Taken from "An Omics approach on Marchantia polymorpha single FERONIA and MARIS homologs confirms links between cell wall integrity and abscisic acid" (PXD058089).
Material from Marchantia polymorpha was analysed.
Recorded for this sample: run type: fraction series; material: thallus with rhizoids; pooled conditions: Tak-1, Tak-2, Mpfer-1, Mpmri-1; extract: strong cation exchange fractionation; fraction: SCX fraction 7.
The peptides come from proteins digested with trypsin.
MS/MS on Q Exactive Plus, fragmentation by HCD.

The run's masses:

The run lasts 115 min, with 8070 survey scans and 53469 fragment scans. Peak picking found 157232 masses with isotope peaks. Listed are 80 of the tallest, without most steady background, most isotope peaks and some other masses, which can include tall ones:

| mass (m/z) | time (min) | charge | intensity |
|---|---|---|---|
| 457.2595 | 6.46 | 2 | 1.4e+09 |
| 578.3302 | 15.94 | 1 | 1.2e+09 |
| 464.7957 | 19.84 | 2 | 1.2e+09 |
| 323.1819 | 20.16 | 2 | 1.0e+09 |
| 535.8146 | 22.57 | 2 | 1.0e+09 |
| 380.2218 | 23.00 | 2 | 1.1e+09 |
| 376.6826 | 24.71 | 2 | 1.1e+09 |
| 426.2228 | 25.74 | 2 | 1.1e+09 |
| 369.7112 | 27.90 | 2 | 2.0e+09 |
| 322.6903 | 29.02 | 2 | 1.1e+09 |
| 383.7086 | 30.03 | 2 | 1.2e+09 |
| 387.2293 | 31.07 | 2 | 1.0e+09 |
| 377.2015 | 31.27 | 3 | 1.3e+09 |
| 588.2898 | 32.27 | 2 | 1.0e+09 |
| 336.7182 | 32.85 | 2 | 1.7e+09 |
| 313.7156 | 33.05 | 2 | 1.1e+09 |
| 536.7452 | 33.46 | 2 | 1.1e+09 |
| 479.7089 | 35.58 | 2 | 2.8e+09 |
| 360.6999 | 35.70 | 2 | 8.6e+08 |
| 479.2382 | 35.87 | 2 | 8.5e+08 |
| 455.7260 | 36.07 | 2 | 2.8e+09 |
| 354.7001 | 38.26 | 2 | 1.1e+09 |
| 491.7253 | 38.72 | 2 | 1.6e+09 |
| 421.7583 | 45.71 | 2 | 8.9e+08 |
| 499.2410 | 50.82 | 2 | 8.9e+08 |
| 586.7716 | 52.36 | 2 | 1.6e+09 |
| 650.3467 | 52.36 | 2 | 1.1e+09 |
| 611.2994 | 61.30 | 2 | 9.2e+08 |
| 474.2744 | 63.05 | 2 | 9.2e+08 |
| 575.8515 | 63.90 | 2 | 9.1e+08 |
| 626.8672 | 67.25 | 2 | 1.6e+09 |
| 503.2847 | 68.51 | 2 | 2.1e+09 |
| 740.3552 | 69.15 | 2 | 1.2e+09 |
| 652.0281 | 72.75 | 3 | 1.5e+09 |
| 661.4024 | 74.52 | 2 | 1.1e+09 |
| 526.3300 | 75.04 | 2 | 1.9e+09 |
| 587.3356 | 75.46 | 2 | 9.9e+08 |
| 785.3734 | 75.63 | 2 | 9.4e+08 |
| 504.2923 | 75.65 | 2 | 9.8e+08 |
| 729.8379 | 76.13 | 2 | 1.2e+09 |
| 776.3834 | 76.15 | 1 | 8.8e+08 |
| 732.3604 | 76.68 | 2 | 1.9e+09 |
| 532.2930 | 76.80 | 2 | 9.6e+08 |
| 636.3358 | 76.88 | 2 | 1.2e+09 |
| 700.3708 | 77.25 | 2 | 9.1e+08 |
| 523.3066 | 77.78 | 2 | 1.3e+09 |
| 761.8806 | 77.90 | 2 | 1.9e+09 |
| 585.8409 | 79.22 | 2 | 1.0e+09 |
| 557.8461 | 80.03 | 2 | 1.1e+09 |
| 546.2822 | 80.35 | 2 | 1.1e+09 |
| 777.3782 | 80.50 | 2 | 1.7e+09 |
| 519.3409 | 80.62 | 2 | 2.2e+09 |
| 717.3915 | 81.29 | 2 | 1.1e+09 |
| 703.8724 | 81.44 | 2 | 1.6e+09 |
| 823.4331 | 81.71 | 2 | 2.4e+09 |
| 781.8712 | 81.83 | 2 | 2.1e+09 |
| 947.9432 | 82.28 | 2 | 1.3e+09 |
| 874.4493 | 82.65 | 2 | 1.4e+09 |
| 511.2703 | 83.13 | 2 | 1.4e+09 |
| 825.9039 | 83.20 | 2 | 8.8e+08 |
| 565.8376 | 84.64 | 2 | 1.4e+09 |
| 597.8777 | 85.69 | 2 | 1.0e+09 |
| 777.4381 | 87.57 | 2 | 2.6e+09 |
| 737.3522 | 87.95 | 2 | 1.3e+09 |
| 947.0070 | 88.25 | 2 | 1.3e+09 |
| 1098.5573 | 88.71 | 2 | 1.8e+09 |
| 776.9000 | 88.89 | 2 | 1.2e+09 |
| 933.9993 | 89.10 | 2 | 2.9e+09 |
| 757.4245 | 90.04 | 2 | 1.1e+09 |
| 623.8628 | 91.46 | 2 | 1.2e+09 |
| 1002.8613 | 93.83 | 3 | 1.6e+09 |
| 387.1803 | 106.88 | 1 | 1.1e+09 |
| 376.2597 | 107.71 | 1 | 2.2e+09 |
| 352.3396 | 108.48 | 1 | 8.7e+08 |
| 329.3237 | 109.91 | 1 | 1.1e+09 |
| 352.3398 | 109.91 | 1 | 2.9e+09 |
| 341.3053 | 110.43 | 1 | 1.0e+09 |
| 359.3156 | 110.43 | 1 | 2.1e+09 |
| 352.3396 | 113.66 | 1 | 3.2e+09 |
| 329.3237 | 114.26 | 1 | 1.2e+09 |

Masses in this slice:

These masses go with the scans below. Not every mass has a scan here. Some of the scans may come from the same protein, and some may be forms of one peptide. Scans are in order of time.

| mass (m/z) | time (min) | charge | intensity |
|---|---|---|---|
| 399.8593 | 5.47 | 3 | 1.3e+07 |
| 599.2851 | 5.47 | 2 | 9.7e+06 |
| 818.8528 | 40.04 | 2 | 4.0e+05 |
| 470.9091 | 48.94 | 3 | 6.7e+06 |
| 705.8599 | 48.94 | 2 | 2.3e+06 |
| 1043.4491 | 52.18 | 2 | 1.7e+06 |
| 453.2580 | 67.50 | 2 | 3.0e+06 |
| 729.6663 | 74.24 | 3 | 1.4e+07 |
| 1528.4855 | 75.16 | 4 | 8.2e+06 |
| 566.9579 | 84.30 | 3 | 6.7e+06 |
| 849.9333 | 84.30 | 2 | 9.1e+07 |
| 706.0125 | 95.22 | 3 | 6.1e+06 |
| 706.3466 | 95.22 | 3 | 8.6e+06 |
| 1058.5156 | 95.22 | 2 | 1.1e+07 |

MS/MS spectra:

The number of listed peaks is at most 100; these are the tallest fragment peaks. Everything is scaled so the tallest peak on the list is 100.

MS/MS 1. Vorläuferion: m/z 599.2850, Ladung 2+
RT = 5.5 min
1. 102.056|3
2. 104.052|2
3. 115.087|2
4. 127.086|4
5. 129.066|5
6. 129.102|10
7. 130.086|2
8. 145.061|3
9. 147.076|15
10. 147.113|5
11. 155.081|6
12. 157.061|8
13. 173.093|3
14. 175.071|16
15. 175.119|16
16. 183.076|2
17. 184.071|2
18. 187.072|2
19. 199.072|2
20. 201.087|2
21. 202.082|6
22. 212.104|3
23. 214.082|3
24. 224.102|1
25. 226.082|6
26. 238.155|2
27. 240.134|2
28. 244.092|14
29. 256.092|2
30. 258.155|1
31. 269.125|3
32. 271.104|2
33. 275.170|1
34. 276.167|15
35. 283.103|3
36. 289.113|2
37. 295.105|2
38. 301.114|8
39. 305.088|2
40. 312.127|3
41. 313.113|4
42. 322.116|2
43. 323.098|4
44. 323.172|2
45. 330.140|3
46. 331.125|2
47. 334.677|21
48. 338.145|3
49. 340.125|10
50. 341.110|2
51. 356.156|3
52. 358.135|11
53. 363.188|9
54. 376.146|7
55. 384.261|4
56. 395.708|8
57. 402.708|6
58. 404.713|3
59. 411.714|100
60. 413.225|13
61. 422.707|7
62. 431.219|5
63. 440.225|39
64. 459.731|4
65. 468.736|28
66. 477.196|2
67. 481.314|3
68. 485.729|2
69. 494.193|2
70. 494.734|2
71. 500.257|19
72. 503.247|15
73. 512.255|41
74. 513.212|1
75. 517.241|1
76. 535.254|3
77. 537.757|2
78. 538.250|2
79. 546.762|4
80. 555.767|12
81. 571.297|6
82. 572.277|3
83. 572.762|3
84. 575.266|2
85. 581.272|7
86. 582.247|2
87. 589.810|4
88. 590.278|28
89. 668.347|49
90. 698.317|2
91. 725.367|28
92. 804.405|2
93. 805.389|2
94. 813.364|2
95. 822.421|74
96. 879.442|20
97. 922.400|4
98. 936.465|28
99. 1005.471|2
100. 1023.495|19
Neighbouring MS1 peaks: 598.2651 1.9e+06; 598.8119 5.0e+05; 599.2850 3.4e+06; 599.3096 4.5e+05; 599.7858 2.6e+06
Putative peptide: SSSGGPGPASHTR
Reliability: 0.99
Competing matches: none
Protein: RRM domain-containing protein (AXG93_3617s1200, A0A176WDB5)
Fragment assignments: 175.119 (y1) | 276.167 (y2) | 413.225 (y3) | 500.257 (y4) | 571.297 (y5) | 668.347 (y6) | 334.677 (y6++) | 725.367 (y7) | 363.188 (y7++) | 822.421 (y8) | 411.714 (y8++) | 879.442 (y9) | 440.225 (y9++) | 936.465 (y10) | 468.736 (y10++) | 1023.495 (y11) | 512.255 (y11++) | 555.767 (y12++) | 175.071 (b2) | 376.146 (b5) | 922.400 (b11) | 258.155 (y2-H2O) | 804.405 (y8-H2O) | 805.389 (y8-NH3) | 402.708 (y8-H2O++) | 431.219 (y9-H2O++) | 459.731 (y10-H2O++) | 503.247 (y11-H2O++) | 546.762 (y12-H2O++) | 157.061 (b2-H2O) | 244.092 (b3-H2O) | 301.114 (b4-H2O) | 358.135 (b5-H2O) | 147.076 (a2) | 590.278 (prec-H2O++) | 127.086 (int. GP-CO) | 145.061 (int. SG) | 155.081 (int. GP) | 184.071 (int. SGG-H2O) | 202.082 (int. SGG) | 212.104 (int. GGP) | 269.125 (int. GGPG) | 289.113 (int. SSGG) | 323.172 (int. PGPA)

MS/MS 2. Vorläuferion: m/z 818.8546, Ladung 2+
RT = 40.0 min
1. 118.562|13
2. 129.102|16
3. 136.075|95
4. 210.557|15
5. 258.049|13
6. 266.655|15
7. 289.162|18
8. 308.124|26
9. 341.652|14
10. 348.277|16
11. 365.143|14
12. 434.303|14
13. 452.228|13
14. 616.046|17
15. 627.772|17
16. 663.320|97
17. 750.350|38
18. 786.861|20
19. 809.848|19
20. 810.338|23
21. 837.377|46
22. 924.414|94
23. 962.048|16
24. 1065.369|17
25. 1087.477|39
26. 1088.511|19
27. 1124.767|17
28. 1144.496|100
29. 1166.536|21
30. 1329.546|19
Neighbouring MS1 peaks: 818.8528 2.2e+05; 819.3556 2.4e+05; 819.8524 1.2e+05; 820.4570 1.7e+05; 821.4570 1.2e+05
Putative peptide: SGYGQGYSSSPGGYGGR
Reliability: 0.99
Competing matches: none
Protein: RRM domain-containing protein (AXG93_3617s1200, A0A176WDB5)
Fragment assignments: 289.162 (y3) | 452.228 (y4) | 663.320 (y7) | 750.350 (y8) | 837.377 (y9) | 924.414 (y10) | 1087.477 (y11) | 1144.496 (y12) | 308.124 (b3) | 365.143 (b4) | 627.772 (y13-H2O++) | 809.848 (prec-H2O++) | 810.338 (prec-NH3++) | 136.075 (imm. Y)

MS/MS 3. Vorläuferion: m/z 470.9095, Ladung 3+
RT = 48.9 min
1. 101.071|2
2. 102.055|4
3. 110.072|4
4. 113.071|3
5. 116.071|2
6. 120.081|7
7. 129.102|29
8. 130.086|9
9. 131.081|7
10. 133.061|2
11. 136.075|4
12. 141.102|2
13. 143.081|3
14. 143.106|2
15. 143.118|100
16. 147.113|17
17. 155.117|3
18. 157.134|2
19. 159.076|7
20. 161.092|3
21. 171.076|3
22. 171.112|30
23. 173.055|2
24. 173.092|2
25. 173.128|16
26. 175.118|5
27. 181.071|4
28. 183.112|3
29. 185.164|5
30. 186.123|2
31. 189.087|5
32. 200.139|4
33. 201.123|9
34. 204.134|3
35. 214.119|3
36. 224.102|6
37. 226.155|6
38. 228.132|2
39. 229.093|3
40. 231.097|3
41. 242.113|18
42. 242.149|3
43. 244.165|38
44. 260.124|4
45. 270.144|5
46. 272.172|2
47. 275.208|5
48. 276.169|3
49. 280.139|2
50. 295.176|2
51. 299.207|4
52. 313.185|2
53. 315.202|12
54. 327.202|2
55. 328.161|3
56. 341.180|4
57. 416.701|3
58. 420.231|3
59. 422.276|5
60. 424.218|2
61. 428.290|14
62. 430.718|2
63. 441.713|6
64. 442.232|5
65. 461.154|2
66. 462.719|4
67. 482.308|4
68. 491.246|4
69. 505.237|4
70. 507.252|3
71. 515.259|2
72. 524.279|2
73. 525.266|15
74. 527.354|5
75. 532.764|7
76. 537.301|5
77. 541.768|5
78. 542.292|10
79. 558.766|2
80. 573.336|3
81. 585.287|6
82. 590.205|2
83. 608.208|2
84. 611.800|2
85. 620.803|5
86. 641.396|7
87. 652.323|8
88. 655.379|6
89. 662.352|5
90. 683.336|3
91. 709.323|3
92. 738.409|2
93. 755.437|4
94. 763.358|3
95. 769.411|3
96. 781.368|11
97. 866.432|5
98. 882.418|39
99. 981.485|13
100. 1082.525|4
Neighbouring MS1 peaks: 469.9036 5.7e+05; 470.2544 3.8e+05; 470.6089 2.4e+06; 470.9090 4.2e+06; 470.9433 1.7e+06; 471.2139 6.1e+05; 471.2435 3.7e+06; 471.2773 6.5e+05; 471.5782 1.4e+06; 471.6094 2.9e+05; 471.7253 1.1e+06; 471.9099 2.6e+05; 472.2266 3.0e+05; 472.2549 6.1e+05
Putative peptide: GLASTVTEDDFKK
Reliability: 0.99
Competing matches: none
Protein: RRM domain-containing protein (AXG93_3617s1200, A0A176WDB5)
Fragment assignments: 147.113 (y1) | 275.208 (y2) | 422.276 (y3) | 537.301 (y4) | 652.323 (y5) | 781.368 (y6) | 882.418 (y7) | 441.713 (y7++) | 981.485 (y8) | 491.246 (y8++) | 1082.525 (y9) | 541.768 (y9++) | 585.287 (y10++) | 620.803 (y11++) | 171.112 (b2) | 242.149 (b3) | 129.102 (y1-H2O) | 130.086 (y1-NH3) | 763.358 (y6-H2O) | 532.764 (y9-H2O++) | 611.800 (y11-H2O++) | 143.118 (a2) | 131.081 (int. AS-CO) | 159.076 (int. AS) | 161.092 (int. ST-CO) | 171.076 (int. ST-H2O) | 173.128 (int. TV-CO) | 183.112 (int. TV-H2O) | 189.087 (int. ST) | 201.123 (int. TV) | 231.097 (int. TE) | 242.113 (int. AST-H2O) | 260.124 (int. AST) | 276.169 (int. FK) | 461.154 (int. TEDD) | 102.055 (imm. E) | 120.081 (imm. F)

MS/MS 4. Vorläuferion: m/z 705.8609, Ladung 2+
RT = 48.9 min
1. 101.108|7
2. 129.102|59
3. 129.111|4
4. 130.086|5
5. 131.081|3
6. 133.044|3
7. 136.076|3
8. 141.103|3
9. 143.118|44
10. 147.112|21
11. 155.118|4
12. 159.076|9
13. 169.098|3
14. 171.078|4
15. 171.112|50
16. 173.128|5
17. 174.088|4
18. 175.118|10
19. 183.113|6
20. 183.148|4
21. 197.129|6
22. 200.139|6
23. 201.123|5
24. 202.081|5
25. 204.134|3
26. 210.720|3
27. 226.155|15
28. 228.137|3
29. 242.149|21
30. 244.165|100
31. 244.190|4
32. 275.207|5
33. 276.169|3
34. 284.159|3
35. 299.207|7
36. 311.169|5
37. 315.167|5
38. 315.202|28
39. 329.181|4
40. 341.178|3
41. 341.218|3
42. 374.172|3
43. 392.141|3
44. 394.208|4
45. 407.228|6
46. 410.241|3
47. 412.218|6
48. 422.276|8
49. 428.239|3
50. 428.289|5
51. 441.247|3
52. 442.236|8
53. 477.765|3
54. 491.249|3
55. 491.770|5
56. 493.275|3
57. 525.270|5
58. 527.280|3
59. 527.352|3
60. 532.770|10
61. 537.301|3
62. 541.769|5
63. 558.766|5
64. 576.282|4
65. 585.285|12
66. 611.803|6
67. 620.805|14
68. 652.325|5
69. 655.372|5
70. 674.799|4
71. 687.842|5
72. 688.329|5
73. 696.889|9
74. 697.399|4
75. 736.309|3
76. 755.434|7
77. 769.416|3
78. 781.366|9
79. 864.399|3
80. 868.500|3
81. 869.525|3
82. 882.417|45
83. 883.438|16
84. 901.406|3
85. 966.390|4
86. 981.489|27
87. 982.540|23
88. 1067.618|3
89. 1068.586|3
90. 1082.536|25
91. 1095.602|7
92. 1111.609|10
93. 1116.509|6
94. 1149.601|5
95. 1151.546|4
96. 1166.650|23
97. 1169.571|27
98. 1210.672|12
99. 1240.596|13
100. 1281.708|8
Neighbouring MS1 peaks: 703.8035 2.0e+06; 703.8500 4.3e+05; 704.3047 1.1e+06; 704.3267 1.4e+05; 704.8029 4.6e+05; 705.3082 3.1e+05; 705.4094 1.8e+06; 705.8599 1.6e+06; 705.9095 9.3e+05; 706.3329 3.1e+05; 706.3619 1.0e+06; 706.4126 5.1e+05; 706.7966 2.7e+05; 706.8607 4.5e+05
Same neutral mass as scan 3, at another charge and at about the same time. Shared peaks include that scan's y6, y7, y8, y8++, y9, y9++, y10++ and y11++.
Putative peptide: GLASTVTEDDFKK
Reliability: 0.99
Competing matches: none
Protein: RRM domain-containing protein (AXG93_3617s1200, A0A176WDB5)
Fragment assignments: 147.112 (y1) | 275.207 (y2) | 422.276 (y3) | 537.301 (y4) | 652.325 (y5) | 781.366 (y6) | 882.417 (y7) | 981.489 (y8) | 491.249 (y8++) | 1082.536 (y9) | 541.769 (y9++) | 1169.571 (y10) | 585.285 (y10++) | 1240.596 (y11) | 620.805 (y11++) | 171.112 (b2) | 242.149 (b3) | 329.181 (b4) | 129.102 (y1-H2O) | 130.086 (y1-NH3) | 864.399 (y7-H2O) | 532.770 (y9-H2O++) | 1151.546 (y10-H2O) | 576.282 (y10-H2O++) | 611.803 (y11-H2O++) | 311.169 (b4-H2O) | 412.218 (b5-H2O) | 143.118 (a2) | 131.081 (int. AS-CO) | 159.076 (int. AS) | 173.128 (int. TV-CO) | 183.113 (int. TV-H2O) | 201.123 (int. TV) | 276.169 (int. FK) | 101.108 (imm. K)

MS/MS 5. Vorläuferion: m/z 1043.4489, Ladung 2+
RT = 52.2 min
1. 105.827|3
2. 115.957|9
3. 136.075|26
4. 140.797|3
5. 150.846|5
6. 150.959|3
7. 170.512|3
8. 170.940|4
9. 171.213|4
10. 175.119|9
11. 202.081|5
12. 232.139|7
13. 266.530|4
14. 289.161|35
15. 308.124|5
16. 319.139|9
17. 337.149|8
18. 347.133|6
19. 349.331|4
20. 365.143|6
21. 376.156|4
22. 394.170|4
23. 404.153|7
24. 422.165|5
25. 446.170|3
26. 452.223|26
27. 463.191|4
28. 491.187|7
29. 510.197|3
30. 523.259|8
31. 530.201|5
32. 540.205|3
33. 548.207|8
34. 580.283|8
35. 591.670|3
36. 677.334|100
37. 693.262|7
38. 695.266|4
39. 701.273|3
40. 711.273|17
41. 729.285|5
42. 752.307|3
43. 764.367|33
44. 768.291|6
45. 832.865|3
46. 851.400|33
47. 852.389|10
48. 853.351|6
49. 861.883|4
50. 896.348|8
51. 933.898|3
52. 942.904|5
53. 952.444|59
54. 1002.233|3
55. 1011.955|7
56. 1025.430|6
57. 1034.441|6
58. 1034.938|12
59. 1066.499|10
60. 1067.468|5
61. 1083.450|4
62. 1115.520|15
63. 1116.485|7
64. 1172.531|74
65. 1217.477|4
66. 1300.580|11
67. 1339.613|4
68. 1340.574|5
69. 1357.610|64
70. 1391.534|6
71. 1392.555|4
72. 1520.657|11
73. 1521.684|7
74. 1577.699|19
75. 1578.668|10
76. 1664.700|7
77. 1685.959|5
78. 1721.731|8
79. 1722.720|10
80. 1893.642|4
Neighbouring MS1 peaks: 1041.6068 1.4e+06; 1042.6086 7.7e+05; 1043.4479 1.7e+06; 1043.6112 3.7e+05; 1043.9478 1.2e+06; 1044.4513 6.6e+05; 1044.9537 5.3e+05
Putative peptide: GGSYGSGYGQGYTSSPGAYGGR
Reliability: 0.99
Competing matches: none
Protein: a variant or close relative of RRM domain-containing protein (AXG93_3617s1200, A0A176WDB5)
Fragment assignments: 175.119 (y1) | 232.139 (y2) | 289.161 (y3) | 452.223 (y4) | 523.259 (y5) | 580.283 (y6) | 677.334 (y7) | 764.367 (y8) | 851.400 (y9) | 952.444 (y10) | 1115.520 (y11) | 1172.531 (y12) | 1300.580 (y13) | 1357.610 (y14) | 1520.657 (y15) | 1577.699 (y16) | 1664.700 (y17) | 832.865 (y17++) | 1721.731 (y18) | 942.904 (y19++) | 202.081 (b3) | 365.143 (b4) | 422.165 (b5) | 729.285 (b8) | 1339.613 (y14-H2O) | 1340.574 (y14-NH3) | 933.898 (y19-H2O++) | 347.133 (b4-H2O) | 404.153 (b5-H2O) | 491.187 (b6-H2O) | 548.207 (b7-H2O) | 711.273 (b8-H2O) | 768.291 (b9-H2O) | 896.348 (b10-H2O) | 1217.477 (b13-H2O) | 1391.534 (b15-H2O) | 337.149 (a4) | 394.170 (a5) | 1034.441 (prec-H2O++) | 1034.938 (prec-NH3++) | 308.124 (int. GSY) | 136.075 (imm. Y) | 1722.720 (y18 iso1)

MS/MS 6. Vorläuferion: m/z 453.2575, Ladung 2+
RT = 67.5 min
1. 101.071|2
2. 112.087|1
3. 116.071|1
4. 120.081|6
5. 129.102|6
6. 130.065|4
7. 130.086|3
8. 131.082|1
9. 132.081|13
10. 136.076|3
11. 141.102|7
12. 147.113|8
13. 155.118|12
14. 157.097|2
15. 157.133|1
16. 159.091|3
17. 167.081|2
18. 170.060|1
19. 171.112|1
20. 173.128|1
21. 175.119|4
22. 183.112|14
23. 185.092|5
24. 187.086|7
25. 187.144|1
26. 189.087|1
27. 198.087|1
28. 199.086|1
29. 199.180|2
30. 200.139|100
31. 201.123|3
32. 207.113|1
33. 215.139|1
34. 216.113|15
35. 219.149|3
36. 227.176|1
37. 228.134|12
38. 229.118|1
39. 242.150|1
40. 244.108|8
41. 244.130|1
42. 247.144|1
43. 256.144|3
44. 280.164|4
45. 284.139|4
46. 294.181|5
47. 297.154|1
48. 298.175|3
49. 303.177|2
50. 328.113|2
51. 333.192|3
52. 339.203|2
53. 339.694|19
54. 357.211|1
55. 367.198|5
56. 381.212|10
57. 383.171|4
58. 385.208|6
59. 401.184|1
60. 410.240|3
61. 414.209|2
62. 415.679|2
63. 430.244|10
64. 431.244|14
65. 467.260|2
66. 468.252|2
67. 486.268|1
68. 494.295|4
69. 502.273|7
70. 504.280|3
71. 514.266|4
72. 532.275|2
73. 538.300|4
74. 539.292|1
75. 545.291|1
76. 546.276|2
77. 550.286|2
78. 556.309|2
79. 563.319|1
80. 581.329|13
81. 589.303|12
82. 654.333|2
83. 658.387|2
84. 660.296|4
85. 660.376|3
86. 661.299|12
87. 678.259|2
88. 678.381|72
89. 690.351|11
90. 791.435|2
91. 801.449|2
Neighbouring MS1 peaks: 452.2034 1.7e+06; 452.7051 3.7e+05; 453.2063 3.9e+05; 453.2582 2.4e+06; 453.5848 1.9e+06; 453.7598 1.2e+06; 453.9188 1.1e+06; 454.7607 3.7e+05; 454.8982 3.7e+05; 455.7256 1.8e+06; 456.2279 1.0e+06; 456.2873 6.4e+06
Putative peptide: NIPSISFK
Reliability: 0.95
Competing matches: none
Protein: Serine aminopeptidase S33 domain-containing protein (AXG93_673s1440, A0A176WIL4)
Fragment assignments: 147.113 (y1) | 294.181 (y2) | 381.212 (y3) | 494.295 (y4) | 581.329 (y5) | 678.381 (y6) | 339.694 (y6++) | 228.134 (b2) | 129.102 (y1-H2O) | 130.086 (y1-NH3) | 563.319 (y5-H2O) | 660.376 (y6-H2O) | 200.139 (a2) | 157.097 (int. PS-CO) | 167.081 (int. PS-H2O) | 173.128 (int. SI-CO) | 183.112 (int. SI-H2O) | 185.092 (int. PS) | 201.123 (int. SI) | 280.164 (int. IPS-H2O) | 298.175 (int. IPS) | 385.208 (int. PSIS) | 532.275 (int. PSISF) | 120.081 (imm. F)

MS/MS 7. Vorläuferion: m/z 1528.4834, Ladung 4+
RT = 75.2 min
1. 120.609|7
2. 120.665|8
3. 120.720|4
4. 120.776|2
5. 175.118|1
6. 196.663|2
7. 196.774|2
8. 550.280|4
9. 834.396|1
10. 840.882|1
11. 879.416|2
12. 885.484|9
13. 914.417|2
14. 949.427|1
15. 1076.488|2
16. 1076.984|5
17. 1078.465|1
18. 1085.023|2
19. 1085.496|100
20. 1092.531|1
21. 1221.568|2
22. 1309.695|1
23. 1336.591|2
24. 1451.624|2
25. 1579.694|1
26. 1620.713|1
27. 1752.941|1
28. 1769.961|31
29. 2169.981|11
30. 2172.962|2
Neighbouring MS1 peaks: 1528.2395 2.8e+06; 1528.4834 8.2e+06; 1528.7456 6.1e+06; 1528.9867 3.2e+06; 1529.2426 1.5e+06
Putative peptide: unknown

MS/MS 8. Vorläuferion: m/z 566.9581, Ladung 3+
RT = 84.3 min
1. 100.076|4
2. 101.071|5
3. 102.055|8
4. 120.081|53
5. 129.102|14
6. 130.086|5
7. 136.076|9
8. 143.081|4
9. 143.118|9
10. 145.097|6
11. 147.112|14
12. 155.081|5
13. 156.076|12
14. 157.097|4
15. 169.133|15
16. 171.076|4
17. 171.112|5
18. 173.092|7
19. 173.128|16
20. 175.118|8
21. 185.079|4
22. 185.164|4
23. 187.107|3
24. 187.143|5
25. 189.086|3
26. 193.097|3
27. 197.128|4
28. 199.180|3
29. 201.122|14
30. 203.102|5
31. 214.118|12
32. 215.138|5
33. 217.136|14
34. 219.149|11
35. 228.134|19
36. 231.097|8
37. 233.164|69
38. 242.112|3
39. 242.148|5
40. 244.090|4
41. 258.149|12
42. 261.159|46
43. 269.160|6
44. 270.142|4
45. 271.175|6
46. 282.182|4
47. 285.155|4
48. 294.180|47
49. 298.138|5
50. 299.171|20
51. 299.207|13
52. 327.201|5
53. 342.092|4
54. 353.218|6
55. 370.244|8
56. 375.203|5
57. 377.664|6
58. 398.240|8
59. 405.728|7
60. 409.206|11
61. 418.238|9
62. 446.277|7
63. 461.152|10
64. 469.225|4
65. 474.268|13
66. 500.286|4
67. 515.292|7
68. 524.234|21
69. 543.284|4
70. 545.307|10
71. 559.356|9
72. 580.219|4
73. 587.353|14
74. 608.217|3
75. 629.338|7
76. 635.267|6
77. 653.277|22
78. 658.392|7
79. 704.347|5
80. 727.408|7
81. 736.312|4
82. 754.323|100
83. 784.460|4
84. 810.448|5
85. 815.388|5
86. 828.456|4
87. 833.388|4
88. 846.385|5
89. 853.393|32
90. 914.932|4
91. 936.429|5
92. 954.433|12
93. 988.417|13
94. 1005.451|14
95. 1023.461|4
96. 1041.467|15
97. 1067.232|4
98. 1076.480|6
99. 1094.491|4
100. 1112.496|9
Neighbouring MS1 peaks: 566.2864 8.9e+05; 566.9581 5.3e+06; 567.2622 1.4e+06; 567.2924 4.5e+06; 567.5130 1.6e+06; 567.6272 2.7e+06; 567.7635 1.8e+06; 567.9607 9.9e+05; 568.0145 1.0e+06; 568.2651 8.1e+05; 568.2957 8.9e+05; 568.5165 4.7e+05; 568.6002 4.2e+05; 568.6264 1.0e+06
Putative peptide: IFVGGLASTVTEDDFK
Reliability: 0.99
Competing matches: none
Protein: RRM domain-containing protein (AXG93_3617s1200, A0A176WDB5)
Fragment assignments: 147.112 (y1) | 294.180 (y2) | 409.206 (y3) | 524.234 (y4) | 653.277 (y5) | 754.323 (y6) | 377.664 (y6++) | 853.393 (y7) | 954.433 (y8) | 1041.467 (y9) | 1112.496 (y10) | 261.159 (b2) | 474.268 (b5) | 587.353 (b6) | 658.392 (b7) | 129.102 (y1-H2O) | 130.086 (y1-NH3) | 635.267 (y5-H2O) | 736.312 (y6-H2O) | 936.429 (y8-H2O) | 1023.461 (y9-H2O) | 1094.491 (y10-H2O) | 727.408 (b8-H2O) | 828.456 (b9-H2O) | 233.164 (a2) | 446.277 (a5) | 559.356 (a6) | 143.118 (int. GL-CO) | 157.097 (int. VG) | 171.076 (int. ST-H2O) | 171.112 (int. GL) | 173.128 (int. TV-CO) | 189.086 (int. ST) | 201.122 (int. TV) | 203.102 (int. TE-CO) | 214.118 (int. VGG) | 228.134 (int. GGL) | 231.097 (int. TE) | 242.148 (int. GLA) | 299.171 (int. GGLA) | 327.201 (int. VGGL) | 461.152 (int. TEDD) | 102.055 (imm. E) | 120.081 (imm. F)

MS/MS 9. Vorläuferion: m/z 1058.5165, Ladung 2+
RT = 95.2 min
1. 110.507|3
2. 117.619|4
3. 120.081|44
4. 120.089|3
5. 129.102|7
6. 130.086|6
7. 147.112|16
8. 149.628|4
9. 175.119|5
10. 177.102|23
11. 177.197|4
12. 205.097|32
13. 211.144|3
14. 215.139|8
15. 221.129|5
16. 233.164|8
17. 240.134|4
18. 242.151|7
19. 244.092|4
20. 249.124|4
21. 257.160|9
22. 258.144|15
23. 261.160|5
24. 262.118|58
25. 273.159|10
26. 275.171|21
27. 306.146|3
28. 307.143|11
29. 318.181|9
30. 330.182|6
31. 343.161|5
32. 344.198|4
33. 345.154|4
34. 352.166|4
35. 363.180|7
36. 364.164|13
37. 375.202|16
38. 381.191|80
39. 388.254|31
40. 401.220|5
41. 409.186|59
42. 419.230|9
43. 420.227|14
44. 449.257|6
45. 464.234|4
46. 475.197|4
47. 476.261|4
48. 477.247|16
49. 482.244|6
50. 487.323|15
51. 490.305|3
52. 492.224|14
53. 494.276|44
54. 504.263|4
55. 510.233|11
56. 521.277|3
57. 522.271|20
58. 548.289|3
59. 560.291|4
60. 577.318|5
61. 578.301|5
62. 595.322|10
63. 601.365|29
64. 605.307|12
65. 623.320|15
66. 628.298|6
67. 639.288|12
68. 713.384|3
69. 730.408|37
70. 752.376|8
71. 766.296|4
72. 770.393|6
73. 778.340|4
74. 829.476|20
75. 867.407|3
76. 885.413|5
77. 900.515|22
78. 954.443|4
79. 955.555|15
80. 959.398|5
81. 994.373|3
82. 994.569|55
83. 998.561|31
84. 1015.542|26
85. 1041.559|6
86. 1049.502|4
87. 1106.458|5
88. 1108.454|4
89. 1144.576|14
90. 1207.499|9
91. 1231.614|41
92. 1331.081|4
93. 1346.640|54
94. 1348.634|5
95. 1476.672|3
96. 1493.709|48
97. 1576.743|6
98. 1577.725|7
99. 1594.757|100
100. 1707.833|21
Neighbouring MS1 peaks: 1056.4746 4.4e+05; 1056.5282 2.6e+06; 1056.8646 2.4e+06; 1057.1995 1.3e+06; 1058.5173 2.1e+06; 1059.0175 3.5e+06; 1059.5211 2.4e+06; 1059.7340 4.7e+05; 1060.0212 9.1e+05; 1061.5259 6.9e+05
Putative peptide: GFGFITFDSEDAVENVLQK
Reliability: 0.99
Competing matches: none
Protein: RRM domain-containing protein (AXG93_3617s1200, A0A176WDB5)
Fragment assignments: 147.112 (y1) | 275.171 (y2) | 388.254 (y3) | 487.323 (y4) | 601.365 (y5) | 730.408 (y6) | 829.476 (y7) | 900.515 (y8) | 1015.542 (y9) | 1144.576 (y10) | 1231.614 (y11) | 1346.640 (y12) | 1493.709 (y13) | 1594.757 (y14) | 1707.833 (y15) | 205.097 (b2) | 262.118 (b3) | 409.186 (b4) | 522.271 (b5) | 623.320 (b6) | 885.413 (b8) | 129.102 (y1-H2O) | 130.086 (y1-NH3) | 257.160 (y2-H2O) | 258.144 (y2-NH3) | 713.384 (y6-NH3) | 1476.672 (y13-NH3) | 1576.743 (y14-H2O) | 1577.725 (y14-NH3) | 504.263 (b5-H2O) | 605.307 (b6-H2O) | 752.376 (b7-H2O) | 867.407 (b8-H2O) | 177.102 (a2) | 381.191 (a4) | 494.276 (a5) | 595.322 (a6) | 1049.502 (prec-H2O++) | 215.139 (int. IT) | 221.129 (int. TF-CO) | 233.164 (int. FI-CO) | 242.151 (int. LQ) | 244.092 (int. EN) | 249.124 (int. TF) | 261.160 (int. FI) | 318.181 (int. GFI) | 343.161 (int. VEN) | 352.166 (int. FGF) | 419.230 (int. GFIT) | 120.081 (imm. F)

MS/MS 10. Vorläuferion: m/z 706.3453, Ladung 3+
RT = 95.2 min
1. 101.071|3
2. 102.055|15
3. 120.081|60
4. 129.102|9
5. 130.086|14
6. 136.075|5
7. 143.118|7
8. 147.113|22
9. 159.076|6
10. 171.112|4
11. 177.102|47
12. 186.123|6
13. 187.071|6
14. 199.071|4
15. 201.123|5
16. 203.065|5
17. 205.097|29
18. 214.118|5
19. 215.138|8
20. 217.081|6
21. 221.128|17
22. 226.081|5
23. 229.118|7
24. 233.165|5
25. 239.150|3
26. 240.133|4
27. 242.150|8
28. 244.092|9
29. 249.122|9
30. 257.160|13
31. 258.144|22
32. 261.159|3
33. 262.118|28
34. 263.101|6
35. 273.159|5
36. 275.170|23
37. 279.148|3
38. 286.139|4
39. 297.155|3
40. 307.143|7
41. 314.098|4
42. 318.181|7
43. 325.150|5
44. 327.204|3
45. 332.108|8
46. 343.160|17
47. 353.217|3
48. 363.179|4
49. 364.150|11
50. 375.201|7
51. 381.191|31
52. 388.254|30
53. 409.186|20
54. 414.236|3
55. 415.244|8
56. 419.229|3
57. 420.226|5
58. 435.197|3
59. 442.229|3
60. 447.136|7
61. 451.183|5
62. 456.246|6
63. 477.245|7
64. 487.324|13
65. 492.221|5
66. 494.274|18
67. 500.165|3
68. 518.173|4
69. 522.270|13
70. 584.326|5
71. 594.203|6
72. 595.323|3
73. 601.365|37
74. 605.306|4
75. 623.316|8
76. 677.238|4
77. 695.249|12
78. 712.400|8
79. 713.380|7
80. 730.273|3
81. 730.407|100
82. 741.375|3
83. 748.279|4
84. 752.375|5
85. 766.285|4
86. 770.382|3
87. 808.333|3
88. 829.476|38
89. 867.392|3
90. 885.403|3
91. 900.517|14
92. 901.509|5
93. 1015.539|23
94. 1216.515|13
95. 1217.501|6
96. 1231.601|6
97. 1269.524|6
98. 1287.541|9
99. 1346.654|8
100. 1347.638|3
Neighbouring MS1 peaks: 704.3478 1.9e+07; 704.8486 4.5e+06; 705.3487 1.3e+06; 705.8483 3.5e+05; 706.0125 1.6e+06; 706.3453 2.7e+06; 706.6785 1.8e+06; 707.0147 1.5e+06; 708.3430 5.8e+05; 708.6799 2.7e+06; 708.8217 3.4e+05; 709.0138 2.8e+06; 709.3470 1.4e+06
Putative peptide: GFGFITFDSEDAVENVLQK picked at isotope +1
Reliability: 0.99
Competing matches: none
Protein: RRM domain-containing protein (AXG93_3617s1200, A0A176WDB5)
Fragment assignments: 147.113 (y1) | 275.170 (y2) | 388.254 (y3) | 487.324 (y4) | 601.365 (y5) | 730.407 (y6) | 829.476 (y7) | 415.244 (y7++) | 900.517 (y8) | 1015.539 (y9) | 205.097 (b2) | 262.118 (b3) | 409.186 (b4) | 522.270 (b5) | 623.316 (b6) | 770.382 (b7) | 885.403 (b8) | 1216.515 (b11) | 1287.541 (b12) | 129.102 (y1-H2O) | 130.086 (y1-NH3) | 257.160 (y2-H2O) | 258.144 (y2-NH3) | 712.400 (y6-H2O) | 713.380 (y6-NH3) | 605.306 (b6-H2O) | 752.375 (b7-H2O) | 177.102 (a2) | 381.191 (a4) | 494.274 (a5) | 595.323 (a6) | 143.118 (int. AV-CO) | 159.076 (int. DA-CO) | 171.112 (int. AV) | 186.123 (int. NV-CO) | 187.071 (int. DA) | 199.071 (int. SE-H2O) | 201.123 (int. VE-CO) | 203.065 (int. DS) | 214.118 (int. NV) | 215.138 (int. IT) | 217.081 (int. SE) | 221.128 (int. TF-CO) | 226.081 (int. EN-H2O) | 229.118 (int. VE) | 233.165 (int. FI-CO) | 242.150 (int. LQ) | 244.092 (int. EN) | 249.122 (int. TF) | 261.159 (int. FI) | 263.101 (int. FD) | 286.139 (int. DAV) | 314.098 (int. DSE-H2O) | 318.181 (int. GFI) | 325.150 (int. VEN-H2O) | 327.204 (int. NVL) | 332.108 (int. DSE) | 343.160 (int. VEN) | 364.150 (int. TFD) | 419.229 (int. GFIT) | 442.229 (int. VENV) | 447.136 (int. DSED) | 451.183 (int. TFDS) | 456.246 (int. ENVL) | 101.071 (imm. Q) | 102.055 (imm. E) | 120.081 (imm. F)

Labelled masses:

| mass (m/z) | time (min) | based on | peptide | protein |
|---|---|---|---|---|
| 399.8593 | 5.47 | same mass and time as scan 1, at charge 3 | SSSGGPGPASHTR | RRM domain-containing protein (A0A176WDB5) |
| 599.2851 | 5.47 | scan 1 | SSSGGPGPASHTR | RRM domain-containing protein (A0A176WDB5) |
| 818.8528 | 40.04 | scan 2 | SGYGQGYSSSPGGYGGR | RRM domain-containing protein (A0A176WDB5) |
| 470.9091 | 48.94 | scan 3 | GLASTVTEDDFKK | RRM domain-containing protein (A0A176WDB5) |
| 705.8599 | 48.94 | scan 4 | GLASTVTEDDFKK | RRM domain-containing protein (A0A176WDB5) |
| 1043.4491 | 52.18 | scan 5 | GGSYGSGYGQGYTSSPGAYGGR | a variant or close relative of RRM domain-containing protein (A0A176WDB5) |
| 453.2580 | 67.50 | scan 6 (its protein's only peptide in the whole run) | NIPSISFK | Serine aminopeptidase S33 domain-containing protein (A0A176WIL4) (rests on one peptide) |
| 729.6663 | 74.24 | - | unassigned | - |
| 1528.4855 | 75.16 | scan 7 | unassigned | - |
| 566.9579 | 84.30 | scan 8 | IFVGGLASTVTEDDFK | RRM domain-containing protein (A0A176WDB5) |
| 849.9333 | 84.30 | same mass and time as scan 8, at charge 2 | IFVGGLASTVTEDDFK | RRM domain-containing protein (A0A176WDB5) |
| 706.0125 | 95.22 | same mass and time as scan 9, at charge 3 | GFGFITFDSEDAVENVLQK | RRM domain-containing protein (A0A176WDB5) |
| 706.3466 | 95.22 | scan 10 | GFGFITFDSEDAVENVLQK picked at isotope +1 | RRM domain-containing protein (A0A176WDB5) |
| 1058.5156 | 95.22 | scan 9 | GFGFITFDSEDAVENVLQK | RRM domain-containing protein (A0A176WDB5) |

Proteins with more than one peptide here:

- Scans 1, 2, 3, 4, 5, 8, 9 and 10: 6 peptides of RRM domain-containing protein (AXG93_3617s1200, A0A176WDB5) or of its close relatives.